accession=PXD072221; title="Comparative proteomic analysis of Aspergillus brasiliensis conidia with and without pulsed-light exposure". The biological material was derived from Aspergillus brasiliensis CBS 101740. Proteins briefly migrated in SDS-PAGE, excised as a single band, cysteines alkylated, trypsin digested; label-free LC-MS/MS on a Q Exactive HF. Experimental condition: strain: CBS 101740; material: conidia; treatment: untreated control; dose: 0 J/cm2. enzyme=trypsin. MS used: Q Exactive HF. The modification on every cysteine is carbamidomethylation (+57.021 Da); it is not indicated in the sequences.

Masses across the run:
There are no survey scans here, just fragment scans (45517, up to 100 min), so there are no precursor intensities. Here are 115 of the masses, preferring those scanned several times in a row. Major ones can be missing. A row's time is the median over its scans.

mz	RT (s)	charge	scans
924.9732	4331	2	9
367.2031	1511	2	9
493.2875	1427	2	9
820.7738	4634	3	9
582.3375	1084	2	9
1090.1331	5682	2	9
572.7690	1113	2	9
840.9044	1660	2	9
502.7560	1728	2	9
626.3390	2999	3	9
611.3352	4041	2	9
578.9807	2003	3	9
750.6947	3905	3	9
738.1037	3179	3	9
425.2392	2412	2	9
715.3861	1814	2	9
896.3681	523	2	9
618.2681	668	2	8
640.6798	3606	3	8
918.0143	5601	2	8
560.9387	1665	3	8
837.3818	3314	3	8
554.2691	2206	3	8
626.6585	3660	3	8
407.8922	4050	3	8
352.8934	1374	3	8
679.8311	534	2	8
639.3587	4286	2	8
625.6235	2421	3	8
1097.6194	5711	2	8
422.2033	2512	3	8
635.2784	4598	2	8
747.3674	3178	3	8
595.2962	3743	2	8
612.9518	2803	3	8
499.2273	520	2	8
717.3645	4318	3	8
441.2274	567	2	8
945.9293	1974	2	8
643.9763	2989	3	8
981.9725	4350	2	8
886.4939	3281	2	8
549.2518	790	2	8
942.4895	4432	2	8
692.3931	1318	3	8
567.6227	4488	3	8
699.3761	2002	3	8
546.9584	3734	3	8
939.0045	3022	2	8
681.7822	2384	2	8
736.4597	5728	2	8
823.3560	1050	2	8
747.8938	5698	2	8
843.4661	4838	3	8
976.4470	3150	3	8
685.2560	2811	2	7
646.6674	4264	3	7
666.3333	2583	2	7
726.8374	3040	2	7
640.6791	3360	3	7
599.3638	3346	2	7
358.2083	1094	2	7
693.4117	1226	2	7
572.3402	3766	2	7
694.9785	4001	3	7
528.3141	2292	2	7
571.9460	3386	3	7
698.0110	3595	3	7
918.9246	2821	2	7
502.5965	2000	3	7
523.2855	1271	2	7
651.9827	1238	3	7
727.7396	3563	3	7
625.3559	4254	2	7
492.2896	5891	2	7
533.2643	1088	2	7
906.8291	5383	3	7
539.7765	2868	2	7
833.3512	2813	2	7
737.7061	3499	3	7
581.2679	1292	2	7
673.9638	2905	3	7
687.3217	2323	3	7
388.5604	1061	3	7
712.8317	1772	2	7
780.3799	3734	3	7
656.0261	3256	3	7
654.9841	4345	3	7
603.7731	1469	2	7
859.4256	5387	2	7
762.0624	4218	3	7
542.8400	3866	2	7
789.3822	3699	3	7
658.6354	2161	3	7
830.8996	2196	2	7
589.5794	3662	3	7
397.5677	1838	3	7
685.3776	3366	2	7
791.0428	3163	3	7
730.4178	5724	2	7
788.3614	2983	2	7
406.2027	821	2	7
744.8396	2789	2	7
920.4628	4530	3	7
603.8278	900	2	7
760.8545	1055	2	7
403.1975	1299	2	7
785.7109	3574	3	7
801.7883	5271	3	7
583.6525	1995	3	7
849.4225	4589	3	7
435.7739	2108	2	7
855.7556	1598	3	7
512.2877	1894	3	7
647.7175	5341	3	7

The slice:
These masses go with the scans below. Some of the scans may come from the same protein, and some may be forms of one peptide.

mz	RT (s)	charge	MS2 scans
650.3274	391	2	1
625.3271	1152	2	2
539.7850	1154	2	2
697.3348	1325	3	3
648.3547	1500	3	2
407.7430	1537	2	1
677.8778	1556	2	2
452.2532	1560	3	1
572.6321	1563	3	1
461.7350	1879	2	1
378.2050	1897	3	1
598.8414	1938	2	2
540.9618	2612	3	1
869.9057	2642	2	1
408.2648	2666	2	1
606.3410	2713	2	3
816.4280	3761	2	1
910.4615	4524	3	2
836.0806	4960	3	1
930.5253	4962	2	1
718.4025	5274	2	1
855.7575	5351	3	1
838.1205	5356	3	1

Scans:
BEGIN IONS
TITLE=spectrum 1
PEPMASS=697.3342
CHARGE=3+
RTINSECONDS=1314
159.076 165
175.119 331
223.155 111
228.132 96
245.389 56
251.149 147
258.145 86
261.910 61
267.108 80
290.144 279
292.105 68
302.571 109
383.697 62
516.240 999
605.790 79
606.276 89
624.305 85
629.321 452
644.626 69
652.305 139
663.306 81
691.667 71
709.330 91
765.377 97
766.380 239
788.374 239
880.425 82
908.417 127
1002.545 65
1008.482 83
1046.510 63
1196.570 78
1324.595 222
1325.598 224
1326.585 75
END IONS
Best hit: SAVQEHIDTTNQHLPEDR
ID confidence: 99%
Source protein: Fatty acid synthase subunit beta (ASPBRDRAFT_194025, A0A1L9UV02)
Fragment matches: {"175.119": "y1+", "290.144": "y2+", "516.240": "y4+", "629.321": "y5+", "766.380": "y6+", "383.697": "y6++", "1008.482": "y8+", "605.790": "y10++", "1325.598": "y11+", "663.306": "y11++", "788.374": "y13++", "159.076": "b2+", "258.145": "b3+", "652.305": "b6+", "765.377": "b7+", "880.425": "b8+", "1196.570": "b11+", "1324.595": "b12+", "908.417": "y15-NH3++", "624.305": "a6+", "691.667": "prec-NH3+++", "223.155": "internal-HI-CO", "228.132": "internal-VQ", "251.149": "internal-HI", "267.108": "internal-EH"}

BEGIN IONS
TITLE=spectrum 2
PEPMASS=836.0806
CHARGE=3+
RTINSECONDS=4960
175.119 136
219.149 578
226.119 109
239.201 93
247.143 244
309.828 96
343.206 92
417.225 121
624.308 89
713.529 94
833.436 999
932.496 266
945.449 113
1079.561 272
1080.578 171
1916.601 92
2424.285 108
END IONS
Best hit: FVETGFWNFDALFVPQQHPAR
ID confidence: 90%
Source protein: Phenylalanine--tRNA ligase alpha subunit (ASPBRDRAFT_54633, A0A1L9UM94)
Fragment matches: {"175.119": "y1+", "343.206": "y3+", "833.436": "y7+", "417.225": "y7++", "932.496": "y8+", "1079.561": "y9+", "247.143": "b2+", "219.149": "a2+", "226.119": "internal-PQ"}

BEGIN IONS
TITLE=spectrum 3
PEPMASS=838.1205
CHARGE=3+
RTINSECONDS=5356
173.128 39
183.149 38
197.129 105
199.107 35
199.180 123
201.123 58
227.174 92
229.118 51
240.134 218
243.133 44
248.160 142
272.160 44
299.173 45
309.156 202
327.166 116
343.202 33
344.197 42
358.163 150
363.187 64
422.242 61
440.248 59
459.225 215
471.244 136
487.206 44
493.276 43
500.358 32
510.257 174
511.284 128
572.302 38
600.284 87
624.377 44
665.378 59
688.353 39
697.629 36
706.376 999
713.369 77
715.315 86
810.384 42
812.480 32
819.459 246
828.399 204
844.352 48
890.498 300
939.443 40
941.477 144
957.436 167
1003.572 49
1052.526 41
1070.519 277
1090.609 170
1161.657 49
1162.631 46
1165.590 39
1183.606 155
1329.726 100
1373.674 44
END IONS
Best hit: ILEDLEDIEIPAASLAIPVFDTK
ID confidence: 99%
Source protein: Fatty acid synthase subunit beta (ASPBRDRAFT_194025, A0A1L9UV02)
Fragment matches: {"248.160": "y2+", "363.187": "y3+", "510.257": "y4+", "706.376": "y6+", "819.459": "y7+", "890.498": "y8+", "1003.572": "y9+", "1090.609": "y10+", "1161.657": "y11+", "1329.726": "y13+", "665.378": "y13++", "227.174": "b2+", "471.244": "b4+", "713.369": "b6+", "828.399": "b7+", "941.477": "b8+", "1070.519": "b9+", "1183.606": "b10+", "810.384": "b7-H2O+", "1052.526": "b9-H2O+", "1165.590": "b10-H2O+", "199.180": "a2+", "173.128": "internal-SL-CO", "197.129": "internal-PV", "201.123": "internal-SL", "229.118": "internal-DL", "240.134": "internal-PAA", "243.133": "internal-LE", "272.160": "internal-ASL", "327.166": "internal-PAAS", "344.197": "internal-PVF", "358.163": "internal-LED", "440.248": "internal-PAASL", "459.225": "internal-PVFD", "487.206": "internal-EDLE", "511.284": "internal-PAASLA"}

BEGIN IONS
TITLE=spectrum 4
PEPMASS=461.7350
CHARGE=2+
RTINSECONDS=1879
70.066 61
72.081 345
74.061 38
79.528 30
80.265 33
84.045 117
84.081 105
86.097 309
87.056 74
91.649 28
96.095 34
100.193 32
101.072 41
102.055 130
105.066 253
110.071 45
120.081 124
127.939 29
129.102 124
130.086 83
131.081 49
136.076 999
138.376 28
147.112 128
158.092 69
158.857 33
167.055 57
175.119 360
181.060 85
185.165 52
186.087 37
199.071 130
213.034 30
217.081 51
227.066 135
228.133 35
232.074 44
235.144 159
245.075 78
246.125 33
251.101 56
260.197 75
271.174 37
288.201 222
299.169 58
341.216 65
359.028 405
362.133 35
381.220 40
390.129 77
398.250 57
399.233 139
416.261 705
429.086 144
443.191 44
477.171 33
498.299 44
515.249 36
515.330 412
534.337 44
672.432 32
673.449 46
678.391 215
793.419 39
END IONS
Best hit: EDYVQLR
ID confidence: 99%
Source protein: Uncharacterized protein (ASPBRDRAFT_186543, A0A1L9U6M8)
Fragment matches: {"175.119": "y1+", "288.201": "y2+", "416.261": "y3+", "515.330": "y4+", "678.391": "y5+", "793.419": "y6+", "245.075": "b2+", "158.092": "y1-NH3+", "271.174": "y2-NH3+", "398.250": "y3-H2O+", "399.233": "y3-NH3+", "498.299": "y4-NH3+", "227.066": "b2-H2O+", "390.129": "b3-H2O+", "102.055": "a1+", "217.081": "a2+", "228.133": "internal-VQ", "341.216": "internal-VQL", "72.081": "imm(V)", "84.045": "imm(E-H2O)", "86.097": "imm(L/I)", "101.072": "imm(Q)", "136.076": "imm(Y)"}

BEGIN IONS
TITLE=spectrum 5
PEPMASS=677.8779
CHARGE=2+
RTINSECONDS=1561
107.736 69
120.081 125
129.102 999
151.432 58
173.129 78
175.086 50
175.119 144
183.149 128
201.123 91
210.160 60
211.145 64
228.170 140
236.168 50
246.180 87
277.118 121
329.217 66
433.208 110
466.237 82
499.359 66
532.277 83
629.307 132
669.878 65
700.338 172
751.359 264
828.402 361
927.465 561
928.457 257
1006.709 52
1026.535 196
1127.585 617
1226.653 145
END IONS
Best hit: KVTVVQAYYAGR
ID confidence: 99%
Source protein: Fatty acid synthase subunit beta (ASPBRDRAFT_194025, A0A1L9UV02)
Fragment matches: {"175.119": "y1+", "466.237": "y4+", "629.307": "y5+", "700.338": "y6+", "828.402": "y7+", "927.465": "y8+", "1026.535": "y9+", "1127.585": "y10+", "1226.653": "y11+", "228.170": "b2+", "329.217": "b3+", "210.160": "b2-H2O+", "211.145": "b2-NH3+", "173.129": "internal-VT-CO", "201.123": "internal-VT"}

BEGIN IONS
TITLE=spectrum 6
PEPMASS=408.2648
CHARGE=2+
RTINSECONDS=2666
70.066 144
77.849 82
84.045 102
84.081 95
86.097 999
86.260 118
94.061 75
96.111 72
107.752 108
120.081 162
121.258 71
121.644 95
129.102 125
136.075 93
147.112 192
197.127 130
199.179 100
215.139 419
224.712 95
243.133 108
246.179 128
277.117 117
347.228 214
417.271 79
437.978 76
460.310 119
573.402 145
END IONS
Best hit: ELLLTVK
ID confidence: 80%
Competing matches: LELTLVK, 10%
Source protein: Phenylalanine--tRNA ligase alpha subunit (ASPBRDRAFT_54633, A0A1L9UM94), if the peptide is right
Fragment matches (top candidate): {"147.112": "y1+", "246.179": "y2+", "347.228": "y3+", "460.310": "y4+", "573.402": "y5+", "243.133": "b2+", "129.102": "y1-H2O+", "215.139": "a2+", "84.045": "imm(E-H2O)", "84.081": "imm(K-NH3)", "86.097": "imm(L/I)"}

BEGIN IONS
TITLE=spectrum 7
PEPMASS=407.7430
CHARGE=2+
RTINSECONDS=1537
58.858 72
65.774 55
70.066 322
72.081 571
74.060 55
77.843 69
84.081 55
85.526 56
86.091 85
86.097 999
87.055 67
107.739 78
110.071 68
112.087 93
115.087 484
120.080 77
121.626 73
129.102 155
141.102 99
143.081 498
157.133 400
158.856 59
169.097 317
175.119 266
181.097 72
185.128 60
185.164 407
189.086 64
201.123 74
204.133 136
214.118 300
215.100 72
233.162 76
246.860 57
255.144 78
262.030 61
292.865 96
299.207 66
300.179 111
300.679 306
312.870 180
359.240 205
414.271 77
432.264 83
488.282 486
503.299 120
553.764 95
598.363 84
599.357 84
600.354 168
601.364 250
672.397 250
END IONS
Best hit: AAAIEALR
ID confidence: 98%
Source protein: Uncharacterized protein (ASPBRDRAFT_186543, A0A1L9U6M8)
Fragment matches: {"175.119": "y1+", "359.240": "y3+", "488.282": "y4+", "601.364": "y5+", "672.397": "y6+", "143.081": "b2+", "214.118": "b3+", "115.087": "a2+", "157.133": "internal-AI-CO", "185.128": "internal-AI", "86.097": "imm(L/I)", "112.087": "imm(R-NH3)"}

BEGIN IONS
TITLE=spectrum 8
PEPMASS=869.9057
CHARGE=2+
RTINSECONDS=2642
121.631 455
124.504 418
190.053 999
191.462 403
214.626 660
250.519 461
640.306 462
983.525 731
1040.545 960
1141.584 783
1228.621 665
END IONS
Best hit: [Acetyl]-M[Oxidation]YGTSTGPQTGINTPR
ID confidence: 90%
Source protein: Fatty acid synthase subunit beta (ASPBRDRAFT_194025, A0A1L9UV02)
Fragment matches: {"983.525": "y9+", "1040.545": "y10+", "1141.584": "y11+", "1228.621": "y12+", "190.053": "b1+"}

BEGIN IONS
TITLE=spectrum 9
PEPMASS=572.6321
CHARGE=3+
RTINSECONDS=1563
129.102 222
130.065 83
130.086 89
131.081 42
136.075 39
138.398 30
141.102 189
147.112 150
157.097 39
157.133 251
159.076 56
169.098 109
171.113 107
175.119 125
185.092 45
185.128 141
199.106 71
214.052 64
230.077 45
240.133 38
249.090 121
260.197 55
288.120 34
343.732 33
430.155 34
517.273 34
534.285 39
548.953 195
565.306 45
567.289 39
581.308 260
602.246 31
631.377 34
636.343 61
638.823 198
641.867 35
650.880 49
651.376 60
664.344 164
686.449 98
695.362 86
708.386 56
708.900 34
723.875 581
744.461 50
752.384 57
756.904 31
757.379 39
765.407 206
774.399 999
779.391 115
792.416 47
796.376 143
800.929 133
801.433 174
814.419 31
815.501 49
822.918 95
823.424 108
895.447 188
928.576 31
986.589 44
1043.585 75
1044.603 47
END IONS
Best hit: APTGLDQNRVPYTQR
ID confidence: 99%
Source protein: Fatty acid synthase subunit beta (ASPBRDRAFT_194025, A0A1L9UV02)
Fragment matches: {"175.119": "y1+", "567.289": "y4+", "664.344": "y5+", "581.308": "y9++", "638.823": "y10++", "695.362": "y11++", "723.875": "y12++", "774.399": "y13++", "822.918": "y14++", "548.953": "y14+++", "169.098": "b2+", "814.419": "y14-NH3++", "141.102": "a2+", "131.081": "internal-TG-CO", "159.076": "internal-TG", "171.113": "internal-GL", "199.106": "internal-PT", "136.075": "imm(Y)", "823.424": "y14++ M+1"}

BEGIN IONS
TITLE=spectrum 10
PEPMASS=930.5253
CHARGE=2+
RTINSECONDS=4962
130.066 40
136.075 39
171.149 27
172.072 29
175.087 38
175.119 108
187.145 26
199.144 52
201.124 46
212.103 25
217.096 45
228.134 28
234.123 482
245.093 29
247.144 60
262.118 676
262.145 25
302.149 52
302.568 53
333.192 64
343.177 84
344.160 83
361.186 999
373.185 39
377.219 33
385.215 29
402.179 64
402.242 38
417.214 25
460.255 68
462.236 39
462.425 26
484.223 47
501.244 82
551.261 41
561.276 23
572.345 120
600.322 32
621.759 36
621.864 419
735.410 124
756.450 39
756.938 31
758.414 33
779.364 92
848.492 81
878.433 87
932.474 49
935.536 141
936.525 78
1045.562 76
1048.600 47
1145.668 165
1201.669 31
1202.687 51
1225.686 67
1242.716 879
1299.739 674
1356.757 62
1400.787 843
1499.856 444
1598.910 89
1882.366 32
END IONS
Best hit: NFVVTGPPLSLYGLNLR
ID confidence: 99%
Source protein: Fatty acid synthase subunit beta (ASPBRDRAFT_194025, A0A1L9UV02)
Fragment matches: {"175.119": "y1+", "402.242": "y3+", "572.345": "y5+", "735.410": "y6+", "848.492": "y7+", "935.536": "y8+", "1048.600": "y9+", "1145.668": "y10+", "1242.716": "y11+", "621.864": "y11++", "1299.739": "y12+", "1400.787": "y13+", "1499.856": "y14+", "1598.910": "y15+", "262.118": "b2+", "361.186": "b3+", "460.255": "b4+", "385.215": "y3-NH3+", "1225.686": "y11-NH3+", "245.093": "b2-NH3+", "343.177": "b3-H2O+", "344.160": "b3-NH3+", "600.322": "b6-H2O+", "234.123": "a2+", "333.192": "a3+", "171.149": "internal-VV-CO", "199.144": "internal-VV", "201.124": "internal-VT", "228.134": "internal-LN", "247.144": "internal-FV", "136.075": "imm(Y)"}

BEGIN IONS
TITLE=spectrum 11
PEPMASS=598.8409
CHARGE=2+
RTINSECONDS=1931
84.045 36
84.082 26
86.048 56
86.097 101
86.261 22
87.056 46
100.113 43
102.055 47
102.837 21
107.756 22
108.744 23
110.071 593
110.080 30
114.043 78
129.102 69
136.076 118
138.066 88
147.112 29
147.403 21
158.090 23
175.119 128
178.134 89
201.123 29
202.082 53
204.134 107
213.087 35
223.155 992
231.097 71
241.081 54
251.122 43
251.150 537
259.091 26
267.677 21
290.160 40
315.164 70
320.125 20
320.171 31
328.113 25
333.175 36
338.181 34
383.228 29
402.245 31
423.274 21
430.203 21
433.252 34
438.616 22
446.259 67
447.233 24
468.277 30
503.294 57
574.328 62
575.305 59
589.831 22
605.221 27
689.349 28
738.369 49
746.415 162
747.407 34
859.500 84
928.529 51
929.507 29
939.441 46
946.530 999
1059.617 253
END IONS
Best hit: HISISLVNSAR
ID confidence: 99%
Source protein: Fatty acid synthase subunit beta (ASPBRDRAFT_194025, A0A1L9UV02)
Fragment matches: {"175.119": "y1+", "447.233": "y4+", "746.415": "y7+", "859.500": "y8+", "946.530": "y9+", "1059.617": "y10+", "251.150": "b2+", "338.181": "b3+", "158.090": "y1-NH3+", "430.203": "y4-NH3+", "928.529": "y9-H2O+", "929.507": "y9-NH3+", "320.171": "b3-H2O+", "433.252": "b4-H2O+", "223.155": "a2+", "589.831": "prec-H2O++", "201.123": "internal-IS", "202.082": "internal-NS", "86.097": "imm(L/I)", "87.056": "imm(N)", "110.071": "imm(H)"}

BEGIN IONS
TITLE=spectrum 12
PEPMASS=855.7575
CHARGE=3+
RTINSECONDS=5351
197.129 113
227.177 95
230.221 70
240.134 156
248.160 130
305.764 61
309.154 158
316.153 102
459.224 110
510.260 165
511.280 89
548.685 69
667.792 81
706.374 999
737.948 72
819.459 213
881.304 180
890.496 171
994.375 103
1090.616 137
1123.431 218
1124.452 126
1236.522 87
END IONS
Against scan 3, the neutral mass is about 52.91 Da heavier. Recurring here: scan 3's b2+, y2+, y4+, y6+, y7+, y8+ and y10+. Shifted by that mass: scan 3's b7+ to 881.304, b8+ to 994.375, b9+ to 1123.431, b10+ to 1236.522.
Best hit: ILEDLEDIEIPAASLAIPVFDTK and an iron(III) ion in place of three protons (+52.911 Da), position not fixed by the fragments
ID confidence: 90%
Source protein: Fatty acid synthase subunit beta (ASPBRDRAFT_194025, A0A1L9UV02)
Fragment matches: {"248.160": "y2+", "510.260": "y4+", "706.374": "y6+", "819.459": "y7+", "890.496": "y8+", "1090.616": "y10+", "227.177": "b2+", "881.304": "b7+", "994.375": "b8+", "1123.431": "b9+", "1236.522": "b10+", "197.129": "internal-PV", "240.134": "internal-PAA", "459.224": "internal-PVFD"}

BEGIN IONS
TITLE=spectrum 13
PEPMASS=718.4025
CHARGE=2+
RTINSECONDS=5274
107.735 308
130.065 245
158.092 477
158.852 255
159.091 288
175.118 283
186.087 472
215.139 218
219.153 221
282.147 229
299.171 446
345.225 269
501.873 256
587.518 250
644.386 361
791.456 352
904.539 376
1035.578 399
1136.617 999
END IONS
Best hit: NALTMLFWIGLR picked at isotope +1
ID confidence: 99%
Source protein: Fatty acid synthase subunit beta (ASPBRDRAFT_194025, A0A1L9UV02)
Fragment matches: {"175.118": "y1+", "345.225": "y3+", "644.386": "y5+", "791.456": "y6+", "904.539": "y7+", "1035.578": "y8+", "1136.617": "y9+", "186.087": "b2+", "299.171": "b3+", "282.147": "b3-NH3+", "158.092": "a2+", "215.139": "internal-LT", "159.091": "imm(W)"}

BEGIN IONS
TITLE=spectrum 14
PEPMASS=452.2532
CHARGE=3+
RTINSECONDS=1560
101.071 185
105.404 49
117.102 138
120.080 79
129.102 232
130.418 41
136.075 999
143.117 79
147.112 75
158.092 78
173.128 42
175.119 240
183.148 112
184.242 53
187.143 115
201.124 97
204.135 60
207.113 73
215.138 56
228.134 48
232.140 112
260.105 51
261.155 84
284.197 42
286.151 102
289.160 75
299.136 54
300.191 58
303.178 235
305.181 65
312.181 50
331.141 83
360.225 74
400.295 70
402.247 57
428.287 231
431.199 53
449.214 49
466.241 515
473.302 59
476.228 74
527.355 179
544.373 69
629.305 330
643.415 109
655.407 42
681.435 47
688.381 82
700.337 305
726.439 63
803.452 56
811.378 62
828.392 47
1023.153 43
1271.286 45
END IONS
The same neutral mass as scan 5, at another charge and at about the same time. Shared peaks include scan 5's y1+, y4+, y5+, y6+ and y7+.
Best hit: KVTVVQAYYAGR
ID confidence: 99%
Source protein: Fatty acid synthase subunit beta (ASPBRDRAFT_194025, A0A1L9UV02)
Fragment matches: {"175.119": "y1+", "232.140": "y2+", "303.178": "y3+", "466.241": "y4+", "629.305": "y5+", "700.337": "y6+", "828.392": "y7+", "428.287": "b4+", "527.355": "b5+", "655.407": "b6+", "158.092": "y1-NH3+", "286.151": "y3-NH3+", "449.214": "y4-NH3+", "811.378": "y7-NH3+", "173.128": "internal-VT-CO", "201.124": "internal-VT", "228.134": "internal-VQ", "300.191": "internal-VTV", "101.071": "imm(Q)", "136.075": "imm(Y)"}

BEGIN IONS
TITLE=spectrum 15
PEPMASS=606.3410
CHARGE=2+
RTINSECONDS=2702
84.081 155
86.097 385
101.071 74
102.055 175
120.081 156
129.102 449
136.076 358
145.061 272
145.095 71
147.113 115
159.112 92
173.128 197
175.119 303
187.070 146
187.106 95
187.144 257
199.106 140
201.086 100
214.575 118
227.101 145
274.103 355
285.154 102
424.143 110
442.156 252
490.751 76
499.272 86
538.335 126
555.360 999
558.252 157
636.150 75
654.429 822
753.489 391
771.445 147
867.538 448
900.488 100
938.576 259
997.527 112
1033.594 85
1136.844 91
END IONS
Best hit: SGEANVVPALVR
ID confidence: 99%
Source protein: Fatty acid synthase subunit beta (ASPBRDRAFT_194025, A0A1L9UV02)
Fragment matches: {"175.119": "y1+", "555.360": "y5+", "654.429": "y6+", "753.489": "y7+", "867.538": "y8+", "938.576": "y9+", "145.061": "b2+", "274.103": "b3+", "558.252": "b6+", "538.335": "y5-NH3+", "442.156": "b5-NH3+", "187.070": "internal-GE", "201.086": "internal-EA", "285.154": "internal-ANV", "86.097": "imm(L/I)", "102.055": "imm(E)"}

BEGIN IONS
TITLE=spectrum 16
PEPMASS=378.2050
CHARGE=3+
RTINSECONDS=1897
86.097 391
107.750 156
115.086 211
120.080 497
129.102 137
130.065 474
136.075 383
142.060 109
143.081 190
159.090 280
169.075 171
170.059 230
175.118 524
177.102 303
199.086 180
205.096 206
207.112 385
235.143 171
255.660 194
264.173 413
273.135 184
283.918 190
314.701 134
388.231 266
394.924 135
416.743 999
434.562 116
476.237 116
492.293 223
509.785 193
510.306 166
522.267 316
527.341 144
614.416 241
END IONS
Best hit: NWGFTPVRR
ID confidence: 99%
Source protein: Uncharacterized protein (ASPBRDRAFT_186543, A0A1L9U6M8)
Fragment matches: {"175.118": "y1+", "527.341": "y4+", "264.173": "y4++", "314.701": "y5++", "388.231": "y6++", "416.743": "y7++", "509.785": "y8++", "510.306": "y4-NH3+", "255.660": "y4-NH3++", "273.135": "a2+", "177.102": "internal-GF-CO", "205.096": "internal-GF", "120.080": "imm(F)", "159.090": "imm(W)"}

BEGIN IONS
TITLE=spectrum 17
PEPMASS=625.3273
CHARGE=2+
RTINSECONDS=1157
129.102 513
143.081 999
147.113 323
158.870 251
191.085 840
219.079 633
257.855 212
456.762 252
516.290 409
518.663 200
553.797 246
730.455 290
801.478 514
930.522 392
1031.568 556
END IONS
Best hit: SMTEAVNKIEK
ID confidence: 99%
Source protein: Fatty acid synthase subunit beta (ASPBRDRAFT_194025, A0A1L9UV02)
Fragment matches: {"147.113": "y1+", "801.478": "y7+", "930.522": "y8+", "1031.568": "y9+", "516.290": "y9++", "219.079": "b2+", "129.102": "y1-H2O+", "456.762": "y8-H2O++", "191.085": "a2+"}

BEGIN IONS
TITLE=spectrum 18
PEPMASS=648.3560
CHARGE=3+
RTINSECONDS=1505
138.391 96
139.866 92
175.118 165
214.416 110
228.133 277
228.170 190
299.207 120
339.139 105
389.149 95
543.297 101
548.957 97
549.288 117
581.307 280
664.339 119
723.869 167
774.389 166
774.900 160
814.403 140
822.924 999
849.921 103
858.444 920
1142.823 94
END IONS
Relative to scan 9, the neutral mass is about 227.17 Da heavier. Shared peaks include that scan's y1+, y5+, y9++, y12++ and y14++.
Best hit: VKAPTGLDQNRVPYTQR
ID confidence: 90%
Source protein: Fatty acid synthase subunit beta (ASPBRDRAFT_194025, A0A1L9UV02)
Fragment matches: {"175.118": "y1+", "664.339": "y5+", "581.307": "y9++", "723.869": "y12++", "822.924": "y14++", "858.444": "y15++", "228.170": "b2+", "299.207": "b3+", "814.403": "y14-NH3++", "849.921": "y15-NH3++"}

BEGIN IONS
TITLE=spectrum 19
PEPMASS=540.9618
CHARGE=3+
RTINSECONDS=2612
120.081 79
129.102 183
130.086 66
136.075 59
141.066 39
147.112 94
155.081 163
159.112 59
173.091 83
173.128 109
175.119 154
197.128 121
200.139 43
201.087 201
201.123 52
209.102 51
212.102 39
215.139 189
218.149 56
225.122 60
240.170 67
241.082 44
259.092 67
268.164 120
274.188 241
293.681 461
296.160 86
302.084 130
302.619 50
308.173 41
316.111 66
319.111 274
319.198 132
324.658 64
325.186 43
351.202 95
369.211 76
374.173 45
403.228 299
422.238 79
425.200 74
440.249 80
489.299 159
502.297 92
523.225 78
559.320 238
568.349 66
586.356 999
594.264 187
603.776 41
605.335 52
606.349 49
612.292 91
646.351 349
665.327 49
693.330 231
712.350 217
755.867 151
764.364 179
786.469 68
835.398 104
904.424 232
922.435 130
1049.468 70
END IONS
Best hit: GNDVHAVAASLPGITAK
ID confidence: 99%
Source protein: Fatty acid synthase subunit beta (ASPBRDRAFT_194025, A0A1L9UV02)
Fragment matches: {"147.112": "y1+", "218.149": "y2+", "319.198": "y3+", "489.299": "y5+", "586.356": "y6+", "293.681": "y6++", "786.469": "y8+", "523.225": "b5+", "594.264": "b6+", "693.330": "b7+", "764.364": "b8+", "835.398": "b9+", "922.435": "b10+", "129.102": "y1-H2O+", "130.086": "y1-NH3+", "200.139": "y2-H2O+", "201.123": "y2-NH3+", "568.349": "y6-H2O+", "374.173": "b8-NH3++", "904.424": "b10-H2O+", "268.164": "internal-LPG", "308.173": "internal-VHA", "369.211": "internal-ASLP", "440.249": "internal-PGITA"}

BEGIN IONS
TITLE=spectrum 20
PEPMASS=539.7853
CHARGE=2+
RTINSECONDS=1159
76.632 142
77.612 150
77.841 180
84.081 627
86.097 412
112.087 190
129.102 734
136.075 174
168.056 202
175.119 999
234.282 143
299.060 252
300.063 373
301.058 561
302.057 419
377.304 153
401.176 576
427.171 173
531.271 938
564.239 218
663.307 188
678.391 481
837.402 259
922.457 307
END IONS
Against scan 4, this peptide measures about 156.10 Da heavier. The peaks in common include that scan's y1+ and y5+. Shifted by that mass: scan 4's b2+ to 401.176 (b3+ here).
Best hit: REDYVQLR
ID confidence: 99%
Source protein: Uncharacterized protein (ASPBRDRAFT_186543, A0A1L9U6M8)
Fragment matches: {"175.119": "y1+", "678.391": "y5+", "922.457": "y7+", "401.176": "b3+", "564.239": "b4+", "663.307": "b5+", "531.271": "prec-NH3++", "86.097": "imm(L/I)", "112.087": "imm(R-NH3)", "136.075": "imm(Y)"}

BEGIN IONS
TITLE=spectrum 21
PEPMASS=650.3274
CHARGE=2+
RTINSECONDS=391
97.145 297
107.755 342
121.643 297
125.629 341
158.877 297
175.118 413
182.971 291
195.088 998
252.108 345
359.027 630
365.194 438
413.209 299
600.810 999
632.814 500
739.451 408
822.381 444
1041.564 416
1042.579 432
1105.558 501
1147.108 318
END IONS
Best hit: GHGLIEENM[Oxidation]KR
ID confidence: 99%
Source protein: Uncharacterized protein (ASPBRDRAFT_186543, A0A1L9U6M8)
Fragment matches: {"175.118": "y1+", "822.381": "y6+", "1105.558": "y9+", "195.088": "b2+", "252.108": "b3+", "365.194": "b4+", "1041.564": "y9-CH4SO+"}

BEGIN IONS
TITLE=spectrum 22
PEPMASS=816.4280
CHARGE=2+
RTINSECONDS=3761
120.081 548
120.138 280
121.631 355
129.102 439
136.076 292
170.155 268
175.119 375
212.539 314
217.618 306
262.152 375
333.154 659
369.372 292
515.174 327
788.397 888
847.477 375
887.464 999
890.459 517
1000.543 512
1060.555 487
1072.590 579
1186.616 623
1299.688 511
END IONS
Best hit: FGQLDALVNNAGVASR
ID confidence: 99%
Source protein: Uncharacterized protein (ASPBRDRAFT_36648, A0A1L9V0E6)
Fragment matches: {"175.119": "y1+", "262.152": "y2+", "788.397": "y8+", "887.464": "y9+", "1000.543": "y10+", "1186.616": "y12+", "333.154": "b3+", "1299.688": "b13+", "120.081": "imm(F)"}

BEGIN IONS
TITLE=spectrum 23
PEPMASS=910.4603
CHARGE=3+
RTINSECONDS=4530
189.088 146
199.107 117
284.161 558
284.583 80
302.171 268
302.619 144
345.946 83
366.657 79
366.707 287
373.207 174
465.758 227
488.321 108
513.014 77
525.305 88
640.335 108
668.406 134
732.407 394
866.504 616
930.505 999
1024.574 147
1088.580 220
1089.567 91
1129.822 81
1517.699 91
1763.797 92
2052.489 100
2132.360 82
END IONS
Best hit: TSIAPSVLQDSIENGEGTPTPM[Oxidation]LSIR
ID confidence: 90%
Source protein: Fatty acid synthase subunit beta (ASPBRDRAFT_194025, A0A1L9UV02)
Fragment matches: {"488.321": "y4+", "732.407": "y6+", "366.707": "y6++", "930.505": "y8+", "465.758": "y8++", "1088.580": "y10+", "189.088": "b2+", "302.171": "b3+", "373.207": "b4+", "668.406": "y6-CH4SO+", "866.504": "y8-CH4SO+", "1024.574": "y10-CH4SO+", "284.161": "b3-H2O+", "199.107": "internal-TP", "525.305": "internal-PSVLQ", "640.335": "internal-PSVLQD"}

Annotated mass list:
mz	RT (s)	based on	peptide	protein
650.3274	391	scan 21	GHGLIEENM[Oxidation]KR	Uncharacterized protein (A0A1L9U6M8)
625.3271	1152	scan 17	SMTEAVNKIEK	Fatty acid synthase subunit beta (A0A1L9UV02)
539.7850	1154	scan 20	REDYVQLR	Uncharacterized protein (A0A1L9U6M8)
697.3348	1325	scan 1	SAVQEHIDTTNQHLPEDR	Fatty acid synthase subunit beta (A0A1L9UV02)
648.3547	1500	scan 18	VKAPTGLDQNRVPYTQR	Fatty acid synthase subunit beta (A0A1L9UV02)
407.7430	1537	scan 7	AAAIEALR	Uncharacterized protein (A0A1L9U6M8)
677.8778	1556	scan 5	KVTVVQAYYAGR	Fatty acid synthase subunit beta (A0A1L9UV02)
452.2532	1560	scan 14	KVTVVQAYYAGR	Fatty acid synthase subunit beta (A0A1L9UV02)
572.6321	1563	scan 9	APTGLDQNRVPYTQR	Fatty acid synthase subunit beta (A0A1L9UV02)
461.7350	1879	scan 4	EDYVQLR	Uncharacterized protein (A0A1L9U6M8)
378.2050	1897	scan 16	NWGFTPVRR	Uncharacterized protein (A0A1L9U6M8)
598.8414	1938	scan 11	HISISLVNSAR	Fatty acid synthase subunit beta (A0A1L9UV02)
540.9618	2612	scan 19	GNDVHAVAASLPGITAK	Fatty acid synthase subunit beta (A0A1L9UV02)
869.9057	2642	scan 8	[Acetyl]-M[Oxidation]YGTSTGPQTGINTPR	Fatty acid synthase subunit beta (A0A1L9UV02)
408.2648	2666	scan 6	ELLLTVK (uncertain)	Phenylalanine--tRNA ligase alpha subunit (A0A1L9UM94), if the peptide is right
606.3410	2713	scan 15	SGEANVVPALVR	Fatty acid synthase subunit beta (A0A1L9UV02)
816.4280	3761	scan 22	FGQLDALVNNAGVASR	Uncharacterized protein (A0A1L9V0E6)
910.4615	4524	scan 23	TSIAPSVLQDSIENGEGTPTPM[Oxidation]LSIR	Fatty acid synthase subunit beta (A0A1L9UV02)
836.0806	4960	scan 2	FVETGFWNFDALFVPQQHPAR	Phenylalanine--tRNA ligase alpha subunit (A0A1L9UM94)
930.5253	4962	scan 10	NFVVTGPPLSLYGLNLR	Fatty acid synthase subunit beta (A0A1L9UV02)
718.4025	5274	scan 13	NALTMLFWIGLR picked at isotope +1	Fatty acid synthase subunit beta (A0A1L9UV02)
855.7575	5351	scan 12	ILEDLEDIEIPAASLAIPVFDTK with an iron(III) ion in place of three protons (+52.911 Da); the site is not settled	Fatty acid synthase subunit beta (A0A1L9UV02)
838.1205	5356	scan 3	ILEDLEDIEIPAASLAIPVFDTK	Fatty acid synthase subunit beta (A0A1L9UV02)

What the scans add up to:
- Scans 1, 3, 5, 8, 9, 10, 11, 12, 13, 14, 15, 17, 18, 19 and 23: 13 peptides of Fatty acid synthase subunit beta (ASPBRDRAFT_194025, A0A1L9UV02). These scans cover residues 1-16, 116-144, 310-321, 329-354, 359-404, 408-424, 451-473, 481-492 and 640-650 of its 2088 residues.
- Scans 4, 7, 16, 20 and 21: 5 peptides of Uncharacterized protein (ASPBRDRAFT_186543, A0A1L9U6M8). These scans cover residues 146-153, 170-185 and 202-212 of its 223 residues.